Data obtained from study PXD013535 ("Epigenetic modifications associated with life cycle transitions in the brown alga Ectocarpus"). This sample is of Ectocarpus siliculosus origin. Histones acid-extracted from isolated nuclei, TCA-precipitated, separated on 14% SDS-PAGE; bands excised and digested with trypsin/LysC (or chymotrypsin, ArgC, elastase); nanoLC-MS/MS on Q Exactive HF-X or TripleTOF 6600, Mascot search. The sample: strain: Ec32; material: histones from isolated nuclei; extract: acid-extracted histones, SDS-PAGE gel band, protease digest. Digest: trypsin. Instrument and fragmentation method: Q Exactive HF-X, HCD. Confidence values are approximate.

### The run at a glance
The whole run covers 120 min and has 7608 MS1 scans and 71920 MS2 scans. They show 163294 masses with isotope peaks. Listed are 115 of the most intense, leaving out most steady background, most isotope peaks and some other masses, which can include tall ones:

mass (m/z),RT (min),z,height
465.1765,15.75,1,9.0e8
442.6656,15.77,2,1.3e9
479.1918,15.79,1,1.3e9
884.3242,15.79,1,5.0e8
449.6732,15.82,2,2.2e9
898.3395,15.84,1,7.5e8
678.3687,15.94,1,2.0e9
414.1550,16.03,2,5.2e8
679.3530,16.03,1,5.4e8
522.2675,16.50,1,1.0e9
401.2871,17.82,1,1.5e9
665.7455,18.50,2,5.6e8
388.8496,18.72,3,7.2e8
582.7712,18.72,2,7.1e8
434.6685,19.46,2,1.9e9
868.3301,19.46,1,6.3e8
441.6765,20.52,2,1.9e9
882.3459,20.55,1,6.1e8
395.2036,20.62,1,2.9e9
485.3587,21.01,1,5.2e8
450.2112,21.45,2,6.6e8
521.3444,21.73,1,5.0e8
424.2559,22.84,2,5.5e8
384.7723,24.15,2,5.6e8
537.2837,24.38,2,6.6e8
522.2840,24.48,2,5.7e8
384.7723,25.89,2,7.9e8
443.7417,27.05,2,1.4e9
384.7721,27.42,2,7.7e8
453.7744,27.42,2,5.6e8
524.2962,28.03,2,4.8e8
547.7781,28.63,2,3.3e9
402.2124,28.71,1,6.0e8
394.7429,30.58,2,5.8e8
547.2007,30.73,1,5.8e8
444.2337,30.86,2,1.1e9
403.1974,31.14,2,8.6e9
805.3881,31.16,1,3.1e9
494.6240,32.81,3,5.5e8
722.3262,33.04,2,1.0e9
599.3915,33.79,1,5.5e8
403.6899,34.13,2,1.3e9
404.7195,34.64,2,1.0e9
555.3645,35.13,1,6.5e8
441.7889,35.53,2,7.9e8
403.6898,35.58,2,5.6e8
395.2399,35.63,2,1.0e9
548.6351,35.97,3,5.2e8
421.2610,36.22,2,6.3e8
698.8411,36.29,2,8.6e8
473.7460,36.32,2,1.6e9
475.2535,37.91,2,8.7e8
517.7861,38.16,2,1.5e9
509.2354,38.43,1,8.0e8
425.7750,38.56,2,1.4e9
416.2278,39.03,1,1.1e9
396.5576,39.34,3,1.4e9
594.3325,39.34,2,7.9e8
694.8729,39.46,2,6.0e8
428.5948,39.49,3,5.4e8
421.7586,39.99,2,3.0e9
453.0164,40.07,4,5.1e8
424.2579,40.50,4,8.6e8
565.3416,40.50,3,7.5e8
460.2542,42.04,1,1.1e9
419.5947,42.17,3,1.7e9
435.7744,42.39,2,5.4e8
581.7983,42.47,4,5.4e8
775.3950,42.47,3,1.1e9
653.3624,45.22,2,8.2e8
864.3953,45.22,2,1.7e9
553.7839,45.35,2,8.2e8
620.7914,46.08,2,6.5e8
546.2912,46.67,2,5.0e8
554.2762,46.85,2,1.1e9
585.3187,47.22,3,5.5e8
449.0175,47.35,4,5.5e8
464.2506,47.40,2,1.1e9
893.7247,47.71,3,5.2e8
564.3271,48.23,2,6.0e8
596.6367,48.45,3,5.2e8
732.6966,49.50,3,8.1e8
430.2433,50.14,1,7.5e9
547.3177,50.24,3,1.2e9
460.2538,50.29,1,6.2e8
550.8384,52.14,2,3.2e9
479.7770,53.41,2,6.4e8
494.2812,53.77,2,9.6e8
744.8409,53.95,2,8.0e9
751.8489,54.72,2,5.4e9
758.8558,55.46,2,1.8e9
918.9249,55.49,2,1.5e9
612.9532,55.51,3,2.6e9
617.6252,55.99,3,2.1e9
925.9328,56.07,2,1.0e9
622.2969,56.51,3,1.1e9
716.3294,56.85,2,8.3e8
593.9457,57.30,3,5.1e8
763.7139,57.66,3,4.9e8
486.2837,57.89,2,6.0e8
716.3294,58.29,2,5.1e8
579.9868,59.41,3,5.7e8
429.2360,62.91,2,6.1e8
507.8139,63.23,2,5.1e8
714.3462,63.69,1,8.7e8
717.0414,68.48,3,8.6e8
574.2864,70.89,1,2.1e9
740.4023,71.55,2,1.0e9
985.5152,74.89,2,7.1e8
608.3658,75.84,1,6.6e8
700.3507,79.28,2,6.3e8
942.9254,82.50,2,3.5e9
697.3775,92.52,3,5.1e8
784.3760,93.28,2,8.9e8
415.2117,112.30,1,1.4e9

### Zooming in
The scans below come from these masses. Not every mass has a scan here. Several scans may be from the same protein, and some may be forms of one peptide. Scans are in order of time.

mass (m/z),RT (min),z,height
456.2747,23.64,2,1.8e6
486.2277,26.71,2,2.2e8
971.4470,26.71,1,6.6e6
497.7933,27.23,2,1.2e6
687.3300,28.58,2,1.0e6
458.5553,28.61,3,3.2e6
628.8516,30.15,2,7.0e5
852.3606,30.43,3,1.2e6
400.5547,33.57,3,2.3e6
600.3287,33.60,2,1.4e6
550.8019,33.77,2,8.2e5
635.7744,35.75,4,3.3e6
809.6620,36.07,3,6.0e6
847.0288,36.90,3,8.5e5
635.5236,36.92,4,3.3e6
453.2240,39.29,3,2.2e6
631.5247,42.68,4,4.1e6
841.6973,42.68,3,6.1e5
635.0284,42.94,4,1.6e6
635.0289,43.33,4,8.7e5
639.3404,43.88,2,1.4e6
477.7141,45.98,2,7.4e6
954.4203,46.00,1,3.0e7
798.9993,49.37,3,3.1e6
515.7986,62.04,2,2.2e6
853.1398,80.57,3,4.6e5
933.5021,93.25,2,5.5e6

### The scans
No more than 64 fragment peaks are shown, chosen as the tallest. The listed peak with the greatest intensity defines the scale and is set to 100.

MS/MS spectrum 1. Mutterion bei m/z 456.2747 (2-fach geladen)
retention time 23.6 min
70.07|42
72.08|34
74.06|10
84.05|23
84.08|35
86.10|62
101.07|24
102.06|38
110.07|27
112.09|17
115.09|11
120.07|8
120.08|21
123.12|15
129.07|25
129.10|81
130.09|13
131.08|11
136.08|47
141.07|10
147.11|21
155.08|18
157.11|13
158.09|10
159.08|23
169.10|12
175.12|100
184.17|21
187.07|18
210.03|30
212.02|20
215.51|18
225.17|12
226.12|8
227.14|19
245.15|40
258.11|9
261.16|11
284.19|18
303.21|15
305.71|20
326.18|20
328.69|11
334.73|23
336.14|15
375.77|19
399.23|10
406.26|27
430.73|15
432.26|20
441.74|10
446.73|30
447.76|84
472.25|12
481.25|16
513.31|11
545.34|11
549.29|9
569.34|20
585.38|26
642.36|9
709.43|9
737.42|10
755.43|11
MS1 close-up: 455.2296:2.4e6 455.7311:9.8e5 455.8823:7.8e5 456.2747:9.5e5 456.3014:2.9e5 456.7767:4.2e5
Putative peptide: RLEVAPAR, probability 99%
Protein: asparagine--tRNA ligase (ASNRS, D7FLN1)
Matched peaks: 70.07 -> immonium P, 72.08 -> immonium V, 84.05 -> immonium E-H2O, 86.10 -> immonium L/I, 102.06 -> immonium E, 112.09 -> immonium R-NH3, 157.11 -> y1-H2O, 158.09 -> y1-NH3, 175.12 -> y1, 326.18 -> y3-NH3, 399.23 -> b3, 447.76 -> prec-NH3++, 513.31 -> y5, 569.34 -> b5, 642.36 -> y6, 709.43 -> a7, 737.42 -> b7, 755.43 -> y7

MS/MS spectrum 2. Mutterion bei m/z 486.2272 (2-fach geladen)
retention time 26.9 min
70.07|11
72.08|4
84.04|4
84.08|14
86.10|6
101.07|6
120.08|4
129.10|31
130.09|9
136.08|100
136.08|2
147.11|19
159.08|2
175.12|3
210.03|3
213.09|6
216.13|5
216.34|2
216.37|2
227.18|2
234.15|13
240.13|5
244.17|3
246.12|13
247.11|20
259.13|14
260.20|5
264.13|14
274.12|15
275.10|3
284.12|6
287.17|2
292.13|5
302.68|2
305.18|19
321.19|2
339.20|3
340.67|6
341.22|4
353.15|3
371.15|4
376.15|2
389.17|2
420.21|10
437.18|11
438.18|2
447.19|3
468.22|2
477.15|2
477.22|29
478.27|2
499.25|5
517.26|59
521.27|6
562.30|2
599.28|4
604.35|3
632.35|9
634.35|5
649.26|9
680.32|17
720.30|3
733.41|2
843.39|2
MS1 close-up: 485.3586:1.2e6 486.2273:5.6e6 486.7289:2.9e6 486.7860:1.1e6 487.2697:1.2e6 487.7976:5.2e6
Putative peptide: QYYPDASK, probability 99%
Protein: Photosystem II 11 kDa protein (PSB, D8LJ72)
Matched peaks: 70.07 -> immonium P, 84.04 -> immonium Q-NH3, 84.08 -> immonium K-NH3, 101.07 -> a1, 129.10 -> y1-H2O, 130.09 -> y1-NH3, 136.08 -> immonium Y, 147.11 -> y1, 159.08 -> internal AS, 213.09 -> internal PD, 216.13 -> y2-H2O, 234.15 -> y2, 259.13 -> y5++, 264.13 -> a2, 274.12 -> b2-H2O, 275.10 -> b2-NH3, 284.12 -> internal PDA, 287.17 -> y3-H2O, 292.13 -> b2, 305.18 -> y3, 340.67 -> y6++, 371.15 -> internal PDAS, 376.15 -> internal YPD, 420.21 -> y4, 437.18 -> b3-H2O, 447.19 -> internal YPDA, 477.22 -> prec-H2O++, 499.25 -> y5-H2O, 517.26 -> y5, 649.26 -> b5-H2O, 680.32 -> y6, 720.30 -> b6-H2O, 843.39 -> y7

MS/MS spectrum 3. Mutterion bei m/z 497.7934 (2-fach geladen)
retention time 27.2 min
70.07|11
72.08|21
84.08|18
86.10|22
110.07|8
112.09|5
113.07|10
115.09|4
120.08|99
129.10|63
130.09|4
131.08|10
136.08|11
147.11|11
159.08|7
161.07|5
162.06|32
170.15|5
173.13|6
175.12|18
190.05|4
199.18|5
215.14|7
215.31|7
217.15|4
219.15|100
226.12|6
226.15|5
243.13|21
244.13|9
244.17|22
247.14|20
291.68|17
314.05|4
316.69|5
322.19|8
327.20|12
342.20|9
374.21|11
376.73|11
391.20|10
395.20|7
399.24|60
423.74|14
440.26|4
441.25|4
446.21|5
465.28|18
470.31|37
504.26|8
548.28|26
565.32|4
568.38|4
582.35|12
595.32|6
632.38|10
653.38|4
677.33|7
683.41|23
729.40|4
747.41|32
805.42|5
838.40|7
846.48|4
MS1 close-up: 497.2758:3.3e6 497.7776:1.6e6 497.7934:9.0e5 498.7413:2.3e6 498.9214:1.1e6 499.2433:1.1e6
Putative peptide: LEVAPPGRR, probability 98%
Protein: Uncharacterized protein (Esi_0104_0073, D7FH24)
Matched peaks: 70.07 -> immonium P, 72.08 -> immonium V, 86.10 -> immonium L/I, 112.09 -> immonium R-NH3, 175.12 -> y1, 215.14 -> a2, 243.13 -> b2, 291.68 -> y5++, 327.20 -> y6++, 342.20 -> b3, 376.73 -> y7++, 441.25 -> y8++, 565.32 -> y5-NH3, 582.35 -> y5, 653.38 -> y6
Likely interfering peptide: FVDKIM[Oxidation]PK, charge 2, m/z 497.28; its peaks: 147.11 -> y1, 244.17 -> y2, 247.14 -> b2, 391.20 -> y3, 632.38 -> y5, 747.41 -> y6, 846.48 -> y7

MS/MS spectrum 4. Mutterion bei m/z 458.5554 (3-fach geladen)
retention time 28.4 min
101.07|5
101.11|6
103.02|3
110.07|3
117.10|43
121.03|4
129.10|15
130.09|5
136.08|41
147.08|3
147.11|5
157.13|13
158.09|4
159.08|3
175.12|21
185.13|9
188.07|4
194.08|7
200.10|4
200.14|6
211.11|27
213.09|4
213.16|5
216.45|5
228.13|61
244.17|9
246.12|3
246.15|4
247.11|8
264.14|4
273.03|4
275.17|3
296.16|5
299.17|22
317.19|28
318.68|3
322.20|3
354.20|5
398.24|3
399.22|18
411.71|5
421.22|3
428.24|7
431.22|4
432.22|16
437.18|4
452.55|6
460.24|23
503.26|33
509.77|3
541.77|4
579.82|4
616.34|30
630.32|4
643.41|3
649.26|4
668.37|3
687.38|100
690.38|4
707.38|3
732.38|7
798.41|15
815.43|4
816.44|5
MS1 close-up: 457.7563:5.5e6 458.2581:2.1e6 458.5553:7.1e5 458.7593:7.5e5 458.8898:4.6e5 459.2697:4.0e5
Putative peptide: QYYPDASKM[Oxidation]VR, probability 99%
Protein: Photosystem II 11 kDa protein (PSB, D8LJ72)
Matched peaks: 101.07 -> a1, 101.11 -> immonium K, 136.08 -> immonium Y, 158.09 -> y1-NH3, 175.12 -> y1, 264.14 -> a2, 318.68 -> y5++, 322.20 -> y6-CH4SO++, 354.20 -> y6++, 411.71 -> y7++, 421.22 -> y3, 428.24 -> y8-CH4SO++, 437.18 -> b3-H2O, 452.55 -> prec-H2O+++, 460.24 -> y8++, 509.77 -> y9-CH4SO++, 541.77 -> y9++, 649.26 -> b5-H2O

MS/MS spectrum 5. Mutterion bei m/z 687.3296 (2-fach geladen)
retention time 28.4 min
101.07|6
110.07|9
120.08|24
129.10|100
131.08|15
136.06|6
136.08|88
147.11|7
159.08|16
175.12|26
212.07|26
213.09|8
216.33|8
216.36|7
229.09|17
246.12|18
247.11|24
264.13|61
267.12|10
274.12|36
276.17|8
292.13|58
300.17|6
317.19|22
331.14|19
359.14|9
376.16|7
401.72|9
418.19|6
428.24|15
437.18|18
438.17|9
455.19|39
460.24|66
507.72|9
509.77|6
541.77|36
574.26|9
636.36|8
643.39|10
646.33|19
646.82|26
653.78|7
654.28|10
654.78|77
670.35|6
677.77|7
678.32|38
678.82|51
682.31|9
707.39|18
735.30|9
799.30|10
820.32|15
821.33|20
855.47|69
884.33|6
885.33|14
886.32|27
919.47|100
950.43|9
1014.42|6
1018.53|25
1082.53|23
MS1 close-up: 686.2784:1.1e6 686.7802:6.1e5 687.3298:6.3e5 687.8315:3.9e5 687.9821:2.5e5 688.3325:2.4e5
Same neutral mass as scan 4, at another charge and at about the same time. Shared peaks include that scan's y1, y8++ and y9++.
Putative peptide: QYYPDASKM[Oxidation]VR, probability 99%
Protein: Photosystem II 11 kDa protein (PSB, D8LJ72)
Matched peaks: 101.07 -> a1, 131.08 -> internal AS-CO, 136.08 -> immonium Y, 159.08 -> internal AS, 175.12 -> y1, 213.09 -> internal PD, 264.13 -> a2, 274.12 -> b2-H2O, 292.13 -> b2, 428.24 -> y8-CH4SO++, 437.18 -> b3-H2O, 455.19 -> b3, 460.24 -> y8++, 509.77 -> y9-CH4SO++, 541.77 -> y9++, 636.36 -> y5, 643.39 -> y6-CH4SO, 678.32 -> prec-H2O++, 678.82 -> prec-NH3++, 707.39 -> y6, 855.47 -> y8-CH4SO, 919.47 -> y8, 1018.53 -> y9-CH4SO, 1082.53 -> y9

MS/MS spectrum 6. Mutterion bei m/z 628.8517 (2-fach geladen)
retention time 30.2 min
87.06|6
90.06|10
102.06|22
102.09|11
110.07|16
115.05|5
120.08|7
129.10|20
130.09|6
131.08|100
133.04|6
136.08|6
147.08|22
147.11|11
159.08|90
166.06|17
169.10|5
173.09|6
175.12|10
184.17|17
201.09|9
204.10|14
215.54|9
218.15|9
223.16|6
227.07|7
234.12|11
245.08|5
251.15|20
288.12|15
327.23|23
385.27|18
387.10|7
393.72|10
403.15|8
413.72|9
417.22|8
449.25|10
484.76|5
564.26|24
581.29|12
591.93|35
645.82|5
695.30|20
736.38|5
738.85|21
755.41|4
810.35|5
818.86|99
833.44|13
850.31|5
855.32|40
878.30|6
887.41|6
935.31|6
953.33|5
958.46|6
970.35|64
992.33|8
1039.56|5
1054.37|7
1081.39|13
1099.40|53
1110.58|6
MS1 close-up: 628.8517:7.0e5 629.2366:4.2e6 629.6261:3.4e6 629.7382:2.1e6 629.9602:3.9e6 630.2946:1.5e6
Putative peptide: RVAEAVEAAAAAK, probability 90%
Protein: Uncharacterized protein (Esi_0104_0073, D7FH24)
Matched peaks: 102.06 -> immonium E, 129.10 -> y1-H2O, 130.09 -> y1-NH3, 147.11 -> y1, 218.15 -> y2, 413.72 -> b8++, 449.25 -> b9++, 484.76 -> b10++, 755.41 -> b7, 1039.56 -> b11, 1110.58 -> b12

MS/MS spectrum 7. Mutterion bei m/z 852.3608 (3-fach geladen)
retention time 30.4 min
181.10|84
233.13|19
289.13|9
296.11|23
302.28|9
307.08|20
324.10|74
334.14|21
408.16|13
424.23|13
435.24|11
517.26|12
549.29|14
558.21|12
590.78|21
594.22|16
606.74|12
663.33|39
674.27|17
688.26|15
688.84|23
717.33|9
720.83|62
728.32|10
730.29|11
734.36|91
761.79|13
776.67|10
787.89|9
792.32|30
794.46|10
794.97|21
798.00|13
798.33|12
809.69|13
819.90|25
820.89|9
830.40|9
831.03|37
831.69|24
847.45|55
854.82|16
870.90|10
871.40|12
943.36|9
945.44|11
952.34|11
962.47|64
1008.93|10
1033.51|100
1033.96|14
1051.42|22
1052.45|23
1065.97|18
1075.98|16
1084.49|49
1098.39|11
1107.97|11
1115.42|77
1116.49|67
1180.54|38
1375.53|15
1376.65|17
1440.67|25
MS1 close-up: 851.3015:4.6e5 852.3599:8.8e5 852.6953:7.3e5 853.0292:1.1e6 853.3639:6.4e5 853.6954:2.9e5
Putative peptide: YC[Carbamidomethyl]TNM[Oxidation]EKGDPYM[Oxidation]ADIANNC[Carbamidomethyl]KK, probability 99%
Protein: Photosystem II 11 kDa protein (PSB, D8LJ72)
Matched peaks: 289.13 -> internal C[Carbamidomethyl]K, 296.11 -> a2, 324.10 -> b2, 408.16 -> internal PYM[Oxidation], 424.23 -> y7++, 435.24 -> y3, 517.26 -> y9++, 549.29 -> y4, 558.21 -> b9++, 590.78 -> y10++, 594.22 -> internal PYM[Oxidation]AD, 606.74 -> b10++, 663.33 -> y5, 688.26 -> b11++, 717.33 -> y6-NH3, 720.83 -> y12++, 734.36 -> y6, 761.79 -> b12++, 798.00 -> y20+++, 831.03 -> prec-CH4SO+++, 847.45 -> y7, 854.82 -> b14++, 870.90 -> y15++, 871.40 -> y15++ isotope, 943.36 -> b7, 945.44 -> y8-NH3, 962.47 -> y8, 1008.93 -> y17++, 1033.51 -> y9, 1033.96 -> y18-CH4SO++, 1065.97 -> y18++, 1084.49 -> y19-CH4SO++, 1098.39 -> b9-NH3, 1107.97 -> y19-NH3++, 1115.42 -> b9, 1116.49 -> y19++, 1180.54 -> y10, 1375.53 -> b11, 1440.67 -> y12

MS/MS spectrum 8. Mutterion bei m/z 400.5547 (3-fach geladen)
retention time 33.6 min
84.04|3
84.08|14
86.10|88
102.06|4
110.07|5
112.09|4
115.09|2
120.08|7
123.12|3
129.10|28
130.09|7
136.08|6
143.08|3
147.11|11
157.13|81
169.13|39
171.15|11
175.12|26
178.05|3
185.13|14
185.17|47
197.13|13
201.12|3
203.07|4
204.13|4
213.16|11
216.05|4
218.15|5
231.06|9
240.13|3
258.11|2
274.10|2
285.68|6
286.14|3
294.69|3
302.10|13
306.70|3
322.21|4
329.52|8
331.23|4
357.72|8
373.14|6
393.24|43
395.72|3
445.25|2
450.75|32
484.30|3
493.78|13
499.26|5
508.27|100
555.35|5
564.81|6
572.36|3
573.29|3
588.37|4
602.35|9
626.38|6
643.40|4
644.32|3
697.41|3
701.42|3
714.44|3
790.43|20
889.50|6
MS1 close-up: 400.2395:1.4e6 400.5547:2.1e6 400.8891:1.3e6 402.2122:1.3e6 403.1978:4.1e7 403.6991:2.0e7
Putative peptide: AIDDAAAAAVRR, probability 99%
Protein: Uncharacterized protein (Esi_0104_0073, D7FH24)
Matched peaks: 86.10 -> immonium L/I, 112.09 -> immonium R-NH3, 115.09 -> internal AA-CO, 143.08 -> internal AA, 157.13 -> a2, 175.12 -> y1, 185.13 -> b2, 203.07 -> internal DD-CO, 231.06 -> internal DD, 258.11 -> internal DAA, 302.10 -> internal DDA, 322.21 -> y6++, 357.72 -> y7++, 373.14 -> internal DDAA, 393.24 -> y8++, 450.75 -> y9++, 484.30 -> y4-NH3, 499.26 -> y10-H2O++, 508.27 -> y10++, 564.81 -> y11++, 572.36 -> y5, 626.38 -> y6-NH3, 643.40 -> y6, 697.41 -> y7-NH3, 714.44 -> y7
Likely interfering peptide: LVPVSDEKLAK, charge 3, m/z 400.24; its peaks: 147.11 -> y1, 213.16 -> b2, 218.15 -> y2, 331.23 -> y3, 588.37 -> y5, 790.43 -> y7, 889.50 -> y8

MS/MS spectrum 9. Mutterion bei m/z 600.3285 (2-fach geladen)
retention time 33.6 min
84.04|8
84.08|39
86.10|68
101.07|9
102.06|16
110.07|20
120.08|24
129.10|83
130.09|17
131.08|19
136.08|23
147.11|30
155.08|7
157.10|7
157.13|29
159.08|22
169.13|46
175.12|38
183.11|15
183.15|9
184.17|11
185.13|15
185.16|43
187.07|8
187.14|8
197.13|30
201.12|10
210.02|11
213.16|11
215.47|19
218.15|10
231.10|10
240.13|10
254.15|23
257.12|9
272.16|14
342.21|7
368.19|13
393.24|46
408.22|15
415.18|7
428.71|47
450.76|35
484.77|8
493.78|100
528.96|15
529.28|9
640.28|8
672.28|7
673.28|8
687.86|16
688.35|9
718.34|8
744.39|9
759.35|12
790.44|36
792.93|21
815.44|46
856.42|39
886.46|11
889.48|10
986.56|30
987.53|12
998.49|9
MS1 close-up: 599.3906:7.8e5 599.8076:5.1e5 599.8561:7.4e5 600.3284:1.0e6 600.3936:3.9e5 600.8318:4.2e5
Same neutral mass as scan 8, in a different charge state and at about the same time. The peaks in common include scan 8's b2, y1, y8++ and y9++.
Putative peptide: AIDDAAAAAVRR, probability 90%
Protein: Uncharacterized protein (Esi_0104_0073, D7FH24)
Matched peaks: 86.10 -> immonium L/I, 157.13 -> a2, 175.12 -> y1, 185.13 -> b2, 272.16 -> a3, 393.24 -> y8++, 415.18 -> b4, 450.76 -> y9++

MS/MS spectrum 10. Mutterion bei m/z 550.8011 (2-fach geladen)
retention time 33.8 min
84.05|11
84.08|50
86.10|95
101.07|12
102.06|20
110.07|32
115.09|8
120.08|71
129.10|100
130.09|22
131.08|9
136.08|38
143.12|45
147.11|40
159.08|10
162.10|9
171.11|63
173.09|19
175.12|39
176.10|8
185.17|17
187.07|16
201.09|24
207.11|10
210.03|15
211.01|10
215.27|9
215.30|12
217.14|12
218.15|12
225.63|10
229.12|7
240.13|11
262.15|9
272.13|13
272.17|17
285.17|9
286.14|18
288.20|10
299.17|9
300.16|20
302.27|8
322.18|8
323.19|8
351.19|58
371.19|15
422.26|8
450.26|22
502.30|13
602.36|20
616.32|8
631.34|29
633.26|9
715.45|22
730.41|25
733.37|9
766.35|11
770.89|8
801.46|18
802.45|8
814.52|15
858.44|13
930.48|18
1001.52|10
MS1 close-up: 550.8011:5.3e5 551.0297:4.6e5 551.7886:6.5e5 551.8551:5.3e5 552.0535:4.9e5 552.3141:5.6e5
Putative peptide: VAEAVEAAAAAK, probability 99%
Protein: Uncharacterized protein (Esi_0104_0073, D7FH24)
Matched peaks: 84.05 -> immonium E-H2O, 84.08 -> immonium K-NH3, 102.06 -> immonium E, 129.10 -> y1-H2O, 130.09 -> y1-NH3, 143.12 -> a2, 147.11 -> y1, 171.11 -> b2, 218.15 -> y2, 272.13 -> internal AEA, 300.16 -> b3, 371.19 -> b4, 502.30 -> y6, 631.34 -> y7, 730.41 -> y8, 801.46 -> y9, 930.48 -> y10, 1001.52 -> y11
Likely interfering peptide: EGVVLAVEKR, charge 2, m/z 550.33; its peaks: 175.12 -> y1, 187.07 -> b2, 286.14 -> b3, 602.36 -> y5, 715.45 -> y6, 814.52 -> y7

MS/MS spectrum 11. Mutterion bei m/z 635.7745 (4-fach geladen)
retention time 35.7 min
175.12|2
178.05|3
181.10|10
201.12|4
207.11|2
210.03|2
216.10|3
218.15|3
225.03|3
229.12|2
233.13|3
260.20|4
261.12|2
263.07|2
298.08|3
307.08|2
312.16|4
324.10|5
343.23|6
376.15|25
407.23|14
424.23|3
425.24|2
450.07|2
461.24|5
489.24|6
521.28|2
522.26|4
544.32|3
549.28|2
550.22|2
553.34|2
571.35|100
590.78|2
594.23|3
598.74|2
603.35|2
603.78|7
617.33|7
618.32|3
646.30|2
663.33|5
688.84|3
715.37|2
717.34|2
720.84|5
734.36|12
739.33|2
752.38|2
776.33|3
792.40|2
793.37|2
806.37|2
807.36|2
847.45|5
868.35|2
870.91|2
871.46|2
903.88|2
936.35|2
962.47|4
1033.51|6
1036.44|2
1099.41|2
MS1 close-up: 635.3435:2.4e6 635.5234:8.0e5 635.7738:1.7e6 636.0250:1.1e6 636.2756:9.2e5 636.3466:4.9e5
Putative peptide: YC[Carbamidomethyl]TNMEKGDPYM[Oxidation]ADIANNC[Carbamidomethyl]KK via the M+1 peak, probability 99%
Protein: Photosystem II 11 kDa protein (PSB, D8LJ72)
Matched peaks: 324.10 -> b2, 424.23 -> y7++, 549.28 -> y4, 550.22 -> b9++, 590.78 -> y10++, 598.74 -> b10++, 646.30 -> y5-NH3, 663.33 -> y5, 688.84 -> y12-CH4SO++, 717.34 -> y6-NH3, 720.84 -> y12++, 734.36 -> y6, 739.33 -> y19+++, 847.45 -> y7, 870.91 -> y15++, 962.47 -> y8, 1033.51 -> y9, 1099.41 -> b9

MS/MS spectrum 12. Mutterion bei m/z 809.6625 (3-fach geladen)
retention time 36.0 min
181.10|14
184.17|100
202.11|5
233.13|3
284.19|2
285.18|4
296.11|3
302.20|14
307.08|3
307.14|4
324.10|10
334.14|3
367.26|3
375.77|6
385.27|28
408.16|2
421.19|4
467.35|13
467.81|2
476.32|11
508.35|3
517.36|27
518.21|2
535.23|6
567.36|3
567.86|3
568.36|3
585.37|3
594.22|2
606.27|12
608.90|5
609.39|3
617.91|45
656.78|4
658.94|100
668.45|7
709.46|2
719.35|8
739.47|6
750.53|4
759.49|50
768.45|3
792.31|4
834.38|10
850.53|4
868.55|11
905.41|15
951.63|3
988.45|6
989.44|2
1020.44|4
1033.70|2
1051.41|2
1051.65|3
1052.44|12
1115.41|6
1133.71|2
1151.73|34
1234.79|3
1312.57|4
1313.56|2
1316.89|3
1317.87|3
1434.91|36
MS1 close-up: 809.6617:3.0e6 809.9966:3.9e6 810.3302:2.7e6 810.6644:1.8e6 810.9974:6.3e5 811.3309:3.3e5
Relative to scan 7, the neutral mass is about 128.09 Da lighter. Shared peaks include that scan's b2 and b9. Moved by the same mass: that scan's y3 to 307.14 (y2 here), y4 to 421.19 (y3 here), y5 to 535.23 (y4 here), y6 to 606.27 (y5 here), y7 to 719.35 (y6 here).
Putative peptide: YC[Carbamidomethyl]TNM[Oxidation]EKGDPYM[Oxidation]ADIANNC[Carbamidomethyl]K, probability 90%
Protein: Photosystem II 11 kDa protein (PSB, D8LJ72)
Matched peaks: 296.11 -> a2, 307.14 -> y2, 324.10 -> b2, 421.19 -> y3, 518.21 -> y4-NH3, 535.23 -> y4, 606.27 -> y5, 656.78 -> y11++, 719.35 -> y6, 834.38 -> y7, 905.41 -> y8, 988.45 -> y9-CH4SO, 1051.41 -> b9-CH4SO, 1052.44 -> y9, 1115.41 -> b9, 1312.57 -> y11

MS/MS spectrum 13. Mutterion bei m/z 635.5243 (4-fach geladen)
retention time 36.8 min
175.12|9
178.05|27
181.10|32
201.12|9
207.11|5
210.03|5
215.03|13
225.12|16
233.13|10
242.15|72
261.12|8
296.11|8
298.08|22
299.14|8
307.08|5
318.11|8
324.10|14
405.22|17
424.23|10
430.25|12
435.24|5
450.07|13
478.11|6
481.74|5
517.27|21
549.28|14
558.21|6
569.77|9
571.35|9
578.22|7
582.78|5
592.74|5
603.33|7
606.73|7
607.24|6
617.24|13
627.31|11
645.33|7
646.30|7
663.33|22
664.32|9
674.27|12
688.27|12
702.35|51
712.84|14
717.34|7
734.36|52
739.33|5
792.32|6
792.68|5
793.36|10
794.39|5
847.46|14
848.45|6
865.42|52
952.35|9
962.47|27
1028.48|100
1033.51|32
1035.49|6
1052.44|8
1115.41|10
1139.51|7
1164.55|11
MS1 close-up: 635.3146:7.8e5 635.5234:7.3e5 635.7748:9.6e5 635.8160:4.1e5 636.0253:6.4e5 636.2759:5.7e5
Against scan 7, the neutral mass is about 15.99 Da lighter. Recurring here: scan 7's y3, y4, y5, y6, y7, y7++, y8 and y9. Shifted by that mass, divided by the ion's charge: that scan's y10 to 1164.55, y10++ to 582.78, y12++ to 712.84, y20+++ to 792.68.
Putative peptide: YC[Carbamidomethyl]TNM[Oxidation]EKGDPYMADIANNC[Carbamidomethyl]KK, probability 99%
Protein: Photosystem II 11 kDa protein (PSB, D8LJ72)
Matched peaks: 296.11 -> a2, 318.11 -> internal MAD, 324.10 -> b2, 424.23 -> y7++, 435.24 -> y3, 481.74 -> y8++, 549.28 -> y4, 558.21 -> b9++, 582.78 -> y10++, 606.73 -> b10++, 646.30 -> y5-NH3, 663.33 -> y5, 664.32 -> y11++, 688.27 -> b11++, 712.84 -> y12++, 717.34 -> y6-NH3, 734.36 -> y6, 739.33 -> y19+++, 792.68 -> y20+++, 847.46 -> y7, 962.47 -> y8, 1033.51 -> y9, 1115.41 -> b9, 1164.55 -> y10

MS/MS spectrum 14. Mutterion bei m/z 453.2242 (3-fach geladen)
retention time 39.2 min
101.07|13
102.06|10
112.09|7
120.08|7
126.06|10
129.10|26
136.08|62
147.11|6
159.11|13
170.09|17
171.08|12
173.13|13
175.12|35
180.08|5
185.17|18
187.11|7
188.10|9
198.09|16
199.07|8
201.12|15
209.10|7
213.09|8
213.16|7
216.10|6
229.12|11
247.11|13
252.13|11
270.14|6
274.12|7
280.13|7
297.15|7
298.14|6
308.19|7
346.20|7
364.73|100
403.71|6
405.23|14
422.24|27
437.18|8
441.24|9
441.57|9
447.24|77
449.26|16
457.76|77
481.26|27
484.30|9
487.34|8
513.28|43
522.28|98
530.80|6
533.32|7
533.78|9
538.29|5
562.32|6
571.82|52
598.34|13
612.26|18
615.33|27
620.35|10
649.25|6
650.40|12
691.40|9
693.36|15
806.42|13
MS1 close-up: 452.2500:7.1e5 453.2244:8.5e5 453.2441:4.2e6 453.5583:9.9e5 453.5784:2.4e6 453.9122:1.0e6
Compared with scan 4, this peptide measures about 15.99 Da lighter. Recurring here: scan 4's y1. Moved by the same mass, divided by the ion's charge: that scan's y3 to 405.23, y6++ to 346.20, y7++ to 403.71, y9++ to 533.78.
Putative peptide: QYYPDASKMVR, probability 99%
Protein: Photosystem II 11 kDa protein (PSB, D8LJ72)
Matched peaks: 101.07 -> a1, 112.09 -> immonium R-NH3, 136.08 -> immonium Y, 175.12 -> y1, 274.12 -> b2-H2O, 346.20 -> y6++, 403.71 -> y7++, 405.23 -> y3, 437.18 -> b3-H2O, 533.32 -> y4, 533.78 -> y9++, 620.35 -> y5, 649.25 -> b5-H2O, 691.40 -> y6, 806.42 -> y7

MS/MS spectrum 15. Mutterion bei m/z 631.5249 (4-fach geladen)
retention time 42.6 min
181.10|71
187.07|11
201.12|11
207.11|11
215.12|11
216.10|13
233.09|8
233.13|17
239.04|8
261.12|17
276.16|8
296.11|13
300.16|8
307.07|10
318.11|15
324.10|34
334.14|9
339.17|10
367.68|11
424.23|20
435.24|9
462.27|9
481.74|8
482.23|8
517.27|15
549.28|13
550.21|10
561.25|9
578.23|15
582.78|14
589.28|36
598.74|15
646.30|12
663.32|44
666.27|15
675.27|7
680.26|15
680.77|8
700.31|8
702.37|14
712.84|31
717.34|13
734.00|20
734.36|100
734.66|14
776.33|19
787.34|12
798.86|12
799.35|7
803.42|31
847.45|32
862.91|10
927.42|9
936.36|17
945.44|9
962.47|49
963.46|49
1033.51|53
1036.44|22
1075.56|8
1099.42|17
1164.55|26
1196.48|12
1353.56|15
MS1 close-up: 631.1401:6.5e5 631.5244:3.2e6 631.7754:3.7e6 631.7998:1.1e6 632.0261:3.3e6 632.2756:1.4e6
Relative to scan 13, the neutral mass is about 16.00 Da lighter. Shared peaks include scan 13's y7, y7++, y8, y8++, y9, y10, y10++ and y12++. Moved by the same mass, divided by the ion's charge: scan 13's b9 to 1099.42, b9++ to 550.21, b10++ to 598.74, y19+++ to 734.00, y20+++ to 787.34.
Putative peptide: YC[Carbamidomethyl]TNMEKGDPYMADIANNC[Carbamidomethyl]KK, probability 99%
Protein: Photosystem II 11 kDa protein (PSB, D8LJ72)
Matched peaks: 187.07 -> internal AD, 216.10 -> internal TN, 233.13 -> internal PY-CO, 261.12 -> internal PY, 296.11 -> a2, 300.16 -> internal ADI, 318.11 -> internal MAD, 324.10 -> b2, 367.68 -> y6++, 424.23 -> y7++, 435.24 -> y3, 481.74 -> y8++, 549.28 -> y4, 550.21 -> b9++, 578.23 -> internal PYMAD, 582.78 -> y10++, 598.74 -> b10++, 646.30 -> y5-NH3, 663.32 -> y5, 700.31 -> y18+++, 712.84 -> y12++, 717.34 -> y6-NH3, 734.00 -> y19+++, 734.36 -> y6, 787.34 -> y20+++, 798.86 -> y14++, 847.45 -> y7, 862.91 -> y15++, 927.42 -> y16++, 945.44 -> y8-NH3, 962.47 -> y8, 1033.51 -> y9, 1099.42 -> b9, 1164.55 -> y10, 1196.48 -> b10

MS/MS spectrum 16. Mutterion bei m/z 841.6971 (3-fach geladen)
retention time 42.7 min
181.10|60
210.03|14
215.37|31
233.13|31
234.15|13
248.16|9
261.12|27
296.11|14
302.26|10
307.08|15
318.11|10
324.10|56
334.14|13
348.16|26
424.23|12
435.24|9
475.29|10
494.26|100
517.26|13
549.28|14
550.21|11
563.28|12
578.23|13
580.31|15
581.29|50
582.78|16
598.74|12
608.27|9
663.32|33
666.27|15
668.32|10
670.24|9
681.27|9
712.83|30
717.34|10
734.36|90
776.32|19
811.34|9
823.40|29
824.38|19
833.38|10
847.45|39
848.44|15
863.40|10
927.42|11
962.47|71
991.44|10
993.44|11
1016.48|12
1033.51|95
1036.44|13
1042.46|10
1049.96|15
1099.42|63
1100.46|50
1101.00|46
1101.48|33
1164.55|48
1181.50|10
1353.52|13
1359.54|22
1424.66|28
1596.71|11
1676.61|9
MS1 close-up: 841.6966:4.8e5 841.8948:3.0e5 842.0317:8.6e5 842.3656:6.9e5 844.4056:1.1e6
The same neutral mass as scan 15, at another charge and at about the same time. The peaks in common include scan 15's y7, y7++, y8, y9, y10, y10++, y12++ and y16++.
Putative peptide: YC[Carbamidomethyl]TNMEKGDPYMADIANNC[Carbamidomethyl]KK, probability 99%
Protein: Photosystem II 11 kDa protein (PSB, D8LJ72)
Matched peaks: 233.13 -> internal PY-CO, 261.12 -> internal PY, 296.11 -> a2, 318.11 -> internal MAD, 324.10 -> b2, 424.23 -> y7++, 435.24 -> y3, 517.26 -> y9++, 549.28 -> y4, 550.21 -> b9++, 578.23 -> internal PYMAD, 582.78 -> y10++, 598.74 -> b10++, 663.32 -> y5, 670.24 -> b5, 712.83 -> y12++, 717.34 -> y6-NH3, 734.36 -> y6, 847.45 -> y7, 927.42 -> y16++, 962.47 -> y8, 1016.48 -> y9-NH3, 1033.51 -> y9, 1049.96 -> y18++, 1099.42 -> b9, 1164.55 -> y10, 1359.54 -> b11, 1424.66 -> y12, 1596.71 -> y14, 1676.61 -> b14

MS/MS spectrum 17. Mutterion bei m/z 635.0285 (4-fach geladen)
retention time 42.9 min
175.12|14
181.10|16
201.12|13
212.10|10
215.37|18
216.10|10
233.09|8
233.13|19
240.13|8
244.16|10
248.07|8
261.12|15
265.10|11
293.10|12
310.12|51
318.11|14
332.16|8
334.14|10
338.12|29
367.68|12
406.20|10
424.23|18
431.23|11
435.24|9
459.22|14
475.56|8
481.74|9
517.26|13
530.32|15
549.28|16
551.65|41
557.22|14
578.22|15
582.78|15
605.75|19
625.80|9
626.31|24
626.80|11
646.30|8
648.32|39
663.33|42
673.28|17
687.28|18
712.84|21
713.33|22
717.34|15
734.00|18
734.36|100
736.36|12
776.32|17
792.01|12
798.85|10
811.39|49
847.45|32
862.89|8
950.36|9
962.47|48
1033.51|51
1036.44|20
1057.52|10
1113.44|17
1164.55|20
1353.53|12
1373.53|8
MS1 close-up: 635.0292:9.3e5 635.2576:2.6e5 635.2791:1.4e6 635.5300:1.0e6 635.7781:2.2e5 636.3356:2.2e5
Compared with scan 15, this peptide measures about 14.01 Da heavier. Recurring here: scan 15's y7++, y8, y8++, y9, y10, y10++, y12++ and y14++. Shifted by that mass, divided by the ion's charge: scan 15's b9 to 1113.44, b9++ to 557.22, b10++ to 605.75, y20+++ to 792.01.
Putative peptide: YC[Carbamidomethyl]TNMEK[Methyl]GDPYMADIANNC[Carbamidomethyl]KK, probability 99%
Protein: Photosystem II 11 kDa protein (PSB, D8LJ72)
Matched peaks: 216.10 -> internal TN, 233.13 -> internal PY-CO, 261.12 -> internal PY, 318.11 -> internal MAD, 332.16 -> y5++, 367.68 -> y6++, 424.23 -> y7++, 435.24 -> y3, 475.56 -> y12+++, 481.74 -> y8++, 517.26 -> y9++, 549.28 -> y4, 557.22 -> b9++, 578.22 -> internal PYMAD, 582.78 -> y10++, 605.75 -> b10++, 646.30 -> y5-NH3, 663.33 -> y5, 687.28 -> b11++, 712.84 -> y12++, 713.33 -> y12++ isotope, 717.34 -> y6-NH3, 734.36 -> y6, 792.01 -> y20+++, 798.85 -> y14++, 847.45 -> y7, 962.47 -> y8, 1033.51 -> y9, 1113.44 -> b9, 1164.55 -> y10, 1373.53 -> b11

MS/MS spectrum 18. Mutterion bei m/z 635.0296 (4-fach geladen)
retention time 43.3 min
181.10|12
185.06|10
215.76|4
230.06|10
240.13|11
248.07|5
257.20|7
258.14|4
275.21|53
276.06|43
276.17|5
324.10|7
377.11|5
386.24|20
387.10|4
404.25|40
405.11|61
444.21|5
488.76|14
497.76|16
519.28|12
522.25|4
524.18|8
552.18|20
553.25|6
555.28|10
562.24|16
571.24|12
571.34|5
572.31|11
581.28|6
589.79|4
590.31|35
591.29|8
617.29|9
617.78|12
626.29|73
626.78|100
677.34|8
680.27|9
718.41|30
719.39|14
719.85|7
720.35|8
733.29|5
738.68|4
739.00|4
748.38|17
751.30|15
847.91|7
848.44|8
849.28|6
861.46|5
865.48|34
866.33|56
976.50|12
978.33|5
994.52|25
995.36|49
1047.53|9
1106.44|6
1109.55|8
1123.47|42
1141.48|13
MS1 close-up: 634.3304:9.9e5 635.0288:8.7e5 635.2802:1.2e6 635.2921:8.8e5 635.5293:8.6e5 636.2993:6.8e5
Relative to scan 15, this peptide measures about 14.02 Da heavier. Shared peaks include that scan's b2. Moved by the same mass: that scan's y5 to 677.34, y6 to 748.38, y7 to 861.46, y8 to 976.50, y9 to 1047.53.
Putative peptide: YC[Carbamidomethyl]TNMEKGDPYMADIANNC[Carbamidomethyl]K[Methyl]K, probability 80% or YC[Carbamidomethyl]TNMEKGDPYMADIANNC[Carbamidomethyl]KK[Methyl], probability 10%
Too few site-determining ions to place the modification firmly.
Protein: Photosystem II 11 kDa protein (PSB, D8LJ72)
Matched peaks, taking the likeliest candidate: 324.10 -> b2, 581.28 -> y10-NH3++, 589.79 -> y10++, 677.34 -> y5, 680.27 -> b11++, 719.85 -> y12++, 720.35 -> y12++ isotope, 738.68 -> y19+++, 748.38 -> y6, 861.46 -> y7, 976.50 -> y8, 1047.53 -> y9

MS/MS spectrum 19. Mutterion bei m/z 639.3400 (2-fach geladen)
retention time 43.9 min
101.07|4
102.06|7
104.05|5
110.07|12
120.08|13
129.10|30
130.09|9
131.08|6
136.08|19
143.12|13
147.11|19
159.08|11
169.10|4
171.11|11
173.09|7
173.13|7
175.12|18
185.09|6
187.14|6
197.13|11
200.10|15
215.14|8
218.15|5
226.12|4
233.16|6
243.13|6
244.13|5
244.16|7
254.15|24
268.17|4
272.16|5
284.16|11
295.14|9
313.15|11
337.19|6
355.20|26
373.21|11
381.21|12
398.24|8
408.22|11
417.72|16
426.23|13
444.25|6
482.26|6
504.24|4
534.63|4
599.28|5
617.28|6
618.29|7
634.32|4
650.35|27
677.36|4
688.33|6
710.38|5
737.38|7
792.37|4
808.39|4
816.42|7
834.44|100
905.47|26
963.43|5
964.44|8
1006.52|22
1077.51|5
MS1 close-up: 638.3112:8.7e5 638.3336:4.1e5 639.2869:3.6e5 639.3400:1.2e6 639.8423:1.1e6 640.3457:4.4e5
Putative peptide: ASLTAPSPATYAK, probability 99%
Protein: 3-ketoacyl-CoA reductase (Esi_0180_0009, D7FNT1)
Matched peaks: 129.10 -> y1-H2O, 130.09 -> y1-NH3, 131.08 -> a2, 136.08 -> immonium Y, 147.11 -> y1, 159.08 -> b2, 169.10 -> internal AP, 173.09 -> internal TA, 185.09 -> internal PS, 218.15 -> y2, 244.16 -> a3, 254.15 -> b3-H2O, 272.16 -> b3, 355.20 -> b4-H2O, 373.21 -> b4, 381.21 -> y3, 417.72 -> y8++, 426.23 -> b5-H2O, 444.25 -> b5, 482.26 -> y4, 504.24 -> internal PATYA, 650.35 -> y6, 737.38 -> y7, 816.42 -> y8-H2O, 834.44 -> y8, 905.47 -> y9, 1006.52 -> y10

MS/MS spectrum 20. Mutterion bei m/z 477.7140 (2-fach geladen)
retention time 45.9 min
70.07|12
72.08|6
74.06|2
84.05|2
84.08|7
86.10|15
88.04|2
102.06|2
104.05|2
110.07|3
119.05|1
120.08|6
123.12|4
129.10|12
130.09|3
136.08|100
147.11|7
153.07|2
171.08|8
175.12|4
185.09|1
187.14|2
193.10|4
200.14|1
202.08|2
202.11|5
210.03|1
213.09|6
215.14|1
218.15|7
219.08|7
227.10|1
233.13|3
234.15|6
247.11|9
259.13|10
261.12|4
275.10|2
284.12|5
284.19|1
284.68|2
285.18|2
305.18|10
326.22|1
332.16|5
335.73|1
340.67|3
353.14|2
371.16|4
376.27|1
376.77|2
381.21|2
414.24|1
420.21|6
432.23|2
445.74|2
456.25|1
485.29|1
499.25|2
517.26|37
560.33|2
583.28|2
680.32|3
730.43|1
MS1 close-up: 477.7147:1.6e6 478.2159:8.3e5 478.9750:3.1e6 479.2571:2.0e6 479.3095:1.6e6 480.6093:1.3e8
Against scan 2, the neutral mass is about 17.03 Da lighter. The peaks in common include scan 2's y1, y2, y3, y4, y5, y5++, y6 and y6++. Shifted by that mass: that scan's b2 to 275.10.
Putative peptide: [Gln->pyro-Glu]-QYYPDASK, probability 99%
Protein: Photosystem II 11 kDa protein (PSB, D8LJ72)
Matched peaks: 70.07 -> immonium P, 84.05 -> a1, 84.08 -> immonium K-NH3, 88.04 -> immonium D, 129.10 -> y1-H2O, 130.09 -> y1-NH3, 136.08 -> immonium Y, 147.11 -> y1, 185.09 -> internal PD-CO, 213.09 -> internal PD, 233.13 -> internal YP-CO, 234.15 -> y2, 247.11 -> a2, 259.13 -> y5++, 261.12 -> internal YP, 275.10 -> b2, 284.12 -> internal PDA, 305.18 -> y3, 340.67 -> y6++, 371.16 -> internal PDAS, 420.21 -> y4, 499.25 -> y5-H2O, 517.26 -> y5, 680.32 -> y6

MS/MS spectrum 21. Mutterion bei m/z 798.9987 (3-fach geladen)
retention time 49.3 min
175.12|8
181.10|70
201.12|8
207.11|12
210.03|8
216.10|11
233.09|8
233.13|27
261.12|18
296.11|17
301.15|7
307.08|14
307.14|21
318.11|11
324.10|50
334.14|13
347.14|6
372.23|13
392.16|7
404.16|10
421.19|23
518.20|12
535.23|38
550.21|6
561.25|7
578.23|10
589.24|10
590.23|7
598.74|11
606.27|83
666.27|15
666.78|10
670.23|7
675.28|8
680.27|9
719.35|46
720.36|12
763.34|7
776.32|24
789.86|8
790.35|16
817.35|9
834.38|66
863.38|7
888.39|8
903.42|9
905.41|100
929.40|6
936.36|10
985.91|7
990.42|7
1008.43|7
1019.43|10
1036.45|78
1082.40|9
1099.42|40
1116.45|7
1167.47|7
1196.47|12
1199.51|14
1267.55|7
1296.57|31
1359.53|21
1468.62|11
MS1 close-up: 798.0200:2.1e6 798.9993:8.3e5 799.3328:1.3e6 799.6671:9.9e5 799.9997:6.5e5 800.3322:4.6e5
Relative to scan 12, this peptide measures about 31.99 Da lighter. The peaks in common include that scan's b2, y2, y3, y4, y5, y6, y7 and y8.
Putative peptide: YC[Carbamidomethyl]TNMEKGDPYMADIANNC[Carbamidomethyl]K, probability 99%
Protein: Photosystem II 11 kDa protein (PSB, D8LJ72)
Matched peaks: 216.10 -> internal TN, 233.13 -> internal PY-CO, 261.12 -> internal PY, 296.11 -> a2, 301.15 -> internal KGD, 307.14 -> y2, 318.11 -> internal MAD, 324.10 -> b2, 347.14 -> internal TNM, 392.16 -> internal PYM, 404.16 -> y3-NH3, 421.19 -> y3, 518.20 -> y4-NH3, 535.23 -> y4, 550.21 -> b9++, 578.23 -> internal PYMAD, 589.24 -> y5-NH3, 590.23 -> b10-NH3++, 598.74 -> b10++, 606.27 -> y5, 670.23 -> b5, 680.27 -> b11++, 719.35 -> y6, 789.86 -> y14-H2O++, 790.35 -> y14-NH3++, 817.35 -> y7-NH3, 834.38 -> y7, 863.38 -> y15++, 888.39 -> y8-NH3, 905.41 -> y8, 985.91 -> y17++, 1019.43 -> y9-NH3, 1036.45 -> y9, 1082.40 -> b9-NH3, 1099.42 -> b9, 1116.45 -> y19++, 1196.47 -> b10, 1199.51 -> y10, 1296.57 -> y11, 1359.53 -> b11, 1468.62 -> y13

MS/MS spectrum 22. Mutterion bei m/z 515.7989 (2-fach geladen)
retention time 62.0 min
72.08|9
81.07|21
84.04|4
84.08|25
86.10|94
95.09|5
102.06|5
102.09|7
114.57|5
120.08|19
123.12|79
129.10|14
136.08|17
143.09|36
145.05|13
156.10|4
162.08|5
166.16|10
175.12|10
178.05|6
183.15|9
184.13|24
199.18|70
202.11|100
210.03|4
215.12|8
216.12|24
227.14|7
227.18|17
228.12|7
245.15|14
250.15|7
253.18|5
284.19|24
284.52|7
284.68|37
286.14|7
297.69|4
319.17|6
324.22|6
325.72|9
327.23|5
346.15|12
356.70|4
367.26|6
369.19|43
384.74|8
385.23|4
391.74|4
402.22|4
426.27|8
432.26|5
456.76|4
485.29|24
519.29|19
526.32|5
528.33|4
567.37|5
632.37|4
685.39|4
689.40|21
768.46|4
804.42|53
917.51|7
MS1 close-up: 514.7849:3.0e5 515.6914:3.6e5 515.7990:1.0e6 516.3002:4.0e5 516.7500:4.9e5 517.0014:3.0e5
Putative peptide: LLDGLSLGSR, probability 99%
Protein: Uncharacterized protein (Esi_0104_0073, D7FH24)
Matched peaks: 86.10 -> immonium L/I, 175.12 -> y1, 199.18 -> a2, 227.18 -> b2, 286.14 -> internal LDG, 319.17 -> y3, 432.26 -> y4, 519.29 -> y5, 632.37 -> y6, 689.40 -> y7, 804.42 -> y8, 917.51 -> y9

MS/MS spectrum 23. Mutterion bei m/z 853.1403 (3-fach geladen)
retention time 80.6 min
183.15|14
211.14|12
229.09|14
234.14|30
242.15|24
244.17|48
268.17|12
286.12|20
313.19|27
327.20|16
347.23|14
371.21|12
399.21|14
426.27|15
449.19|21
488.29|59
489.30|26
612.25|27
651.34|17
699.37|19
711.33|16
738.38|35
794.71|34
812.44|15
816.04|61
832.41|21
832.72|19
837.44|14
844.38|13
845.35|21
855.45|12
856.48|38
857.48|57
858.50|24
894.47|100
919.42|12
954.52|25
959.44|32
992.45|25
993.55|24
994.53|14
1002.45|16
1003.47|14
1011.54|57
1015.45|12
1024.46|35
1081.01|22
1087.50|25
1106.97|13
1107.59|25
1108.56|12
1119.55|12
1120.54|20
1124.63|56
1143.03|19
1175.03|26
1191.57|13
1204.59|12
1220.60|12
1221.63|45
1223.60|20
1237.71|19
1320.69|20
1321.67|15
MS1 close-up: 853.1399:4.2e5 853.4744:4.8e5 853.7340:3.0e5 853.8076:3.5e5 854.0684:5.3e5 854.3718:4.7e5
Putative peptide: VAAAIADKDVGILVNNVGVSYPFPK, probability 99%
Protein: 3-ketoacyl-CoA reductase (Esi_0180_0009, D7FNT1)
Matched peaks: 229.09 -> internal NN, 242.15 -> b3, 244.17 -> y2, 313.19 -> b4, 327.20 -> internal LVN, 426.27 -> b5, 488.29 -> y4, 651.34 -> y5, 738.38 -> y6, 837.44 -> y7, 855.45 -> b9, 894.47 -> y8, 954.52 -> b10, 993.55 -> y9, 994.53 -> b11-NH3, 1011.54 -> b11, 1107.59 -> y10, 1124.63 -> b12, 1204.59 -> y11-NH3, 1221.63 -> y11, 1237.71 -> b13, 1320.69 -> y12

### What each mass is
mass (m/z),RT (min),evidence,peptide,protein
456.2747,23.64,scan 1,RLEVAPAR,ASNRS
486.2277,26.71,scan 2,QYYPDASK,PSB
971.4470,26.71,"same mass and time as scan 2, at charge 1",QYYPDASK,PSB
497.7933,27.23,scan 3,LEVAPPGRR,Uncharacterized protein (D7FH24)
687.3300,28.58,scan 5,QYYPDASKM[Oxidation]VR,PSB
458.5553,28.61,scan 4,QYYPDASKM[Oxidation]VR,PSB
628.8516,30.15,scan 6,RVAEAVEAAAAAK,Uncharacterized protein (D7FH24)
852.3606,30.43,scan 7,YC[Carbamidomethyl]TNM[Oxidation]EKGDPYM[Oxidation]ADIANNC[Carbamidomethyl]KK,PSB
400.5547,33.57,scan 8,AIDDAAAAAVRR,Uncharacterized protein (D7FH24)
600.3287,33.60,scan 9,AIDDAAAAAVRR,Uncharacterized protein (D7FH24)
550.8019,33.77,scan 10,VAEAVEAAAAAK,Uncharacterized protein (D7FH24)
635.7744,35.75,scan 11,YC[Carbamidomethyl]TNMEKGDPYM[Oxidation]ADIANNC[Carbamidomethyl]KK via the M+1 peak,PSB
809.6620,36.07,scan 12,YC[Carbamidomethyl]TNM[Oxidation]EKGDPYM[Oxidation]ADIANNC[Carbamidomethyl]K,PSB
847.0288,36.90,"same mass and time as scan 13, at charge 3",YC[Carbamidomethyl]TNM[Oxidation]EKGDPYMADIANNC[Carbamidomethyl]KK,PSB
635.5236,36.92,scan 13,YC[Carbamidomethyl]TNM[Oxidation]EKGDPYMADIANNC[Carbamidomethyl]KK,PSB
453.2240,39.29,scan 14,QYYPDASKMVR,PSB
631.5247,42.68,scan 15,YC[Carbamidomethyl]TNMEKGDPYMADIANNC[Carbamidomethyl]KK,PSB
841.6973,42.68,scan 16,YC[Carbamidomethyl]TNMEKGDPYMADIANNC[Carbamidomethyl]KK,PSB
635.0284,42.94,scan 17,YC[Carbamidomethyl]TNMEK[Methyl]GDPYMADIANNC[Carbamidomethyl]KK,PSB
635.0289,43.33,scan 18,YC[Carbamidomethyl]TNMEKGDPYMADIANNC[Carbamidomethyl]K[Methyl]K (site uncertain),PSB
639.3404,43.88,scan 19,ASLTAPSPATYAK,3-ketoacyl-CoA reductase (D7FNT1)
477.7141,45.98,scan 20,[Gln->pyro-Glu]-QYYPDASK,PSB
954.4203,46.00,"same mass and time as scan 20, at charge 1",[Gln->pyro-Glu]-QYYPDASK,PSB
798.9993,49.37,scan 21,YC[Carbamidomethyl]TNMEKGDPYMADIANNC[Carbamidomethyl]K,PSB
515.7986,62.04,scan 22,LLDGLSLGSR,Uncharacterized protein (D7FH24)
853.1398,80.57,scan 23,VAAAIADKDVGILVNNVGVSYPFPK,3-ketoacyl-CoA reductase (D7FNT1)
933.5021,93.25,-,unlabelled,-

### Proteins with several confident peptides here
- Scans 2, 4, 5, 7, 11, 12, 13, 14, 15, 16, 17, 18, 20 and 21: 4 peptides of Photosystem II 11 kDa protein (PSB, D8LJ72). These scans cover residues 105-115 and 119-139 of its 206 residues.
- Scans 3, 6, 8, 9, 10 and 22: 5 peptides of Uncharacterized protein (Esi_0104_0073, D7FH24). These scans cover residues 37-49, 1262-1280 and 1290-1301 of its 1363 residues.
- Scans 19 and 23: 2 peptides of 3-ketoacyl-CoA reductase (Esi_0180_0009, D7FNT1). These scans cover residues 164-188 and 289-301 of its 356 residues.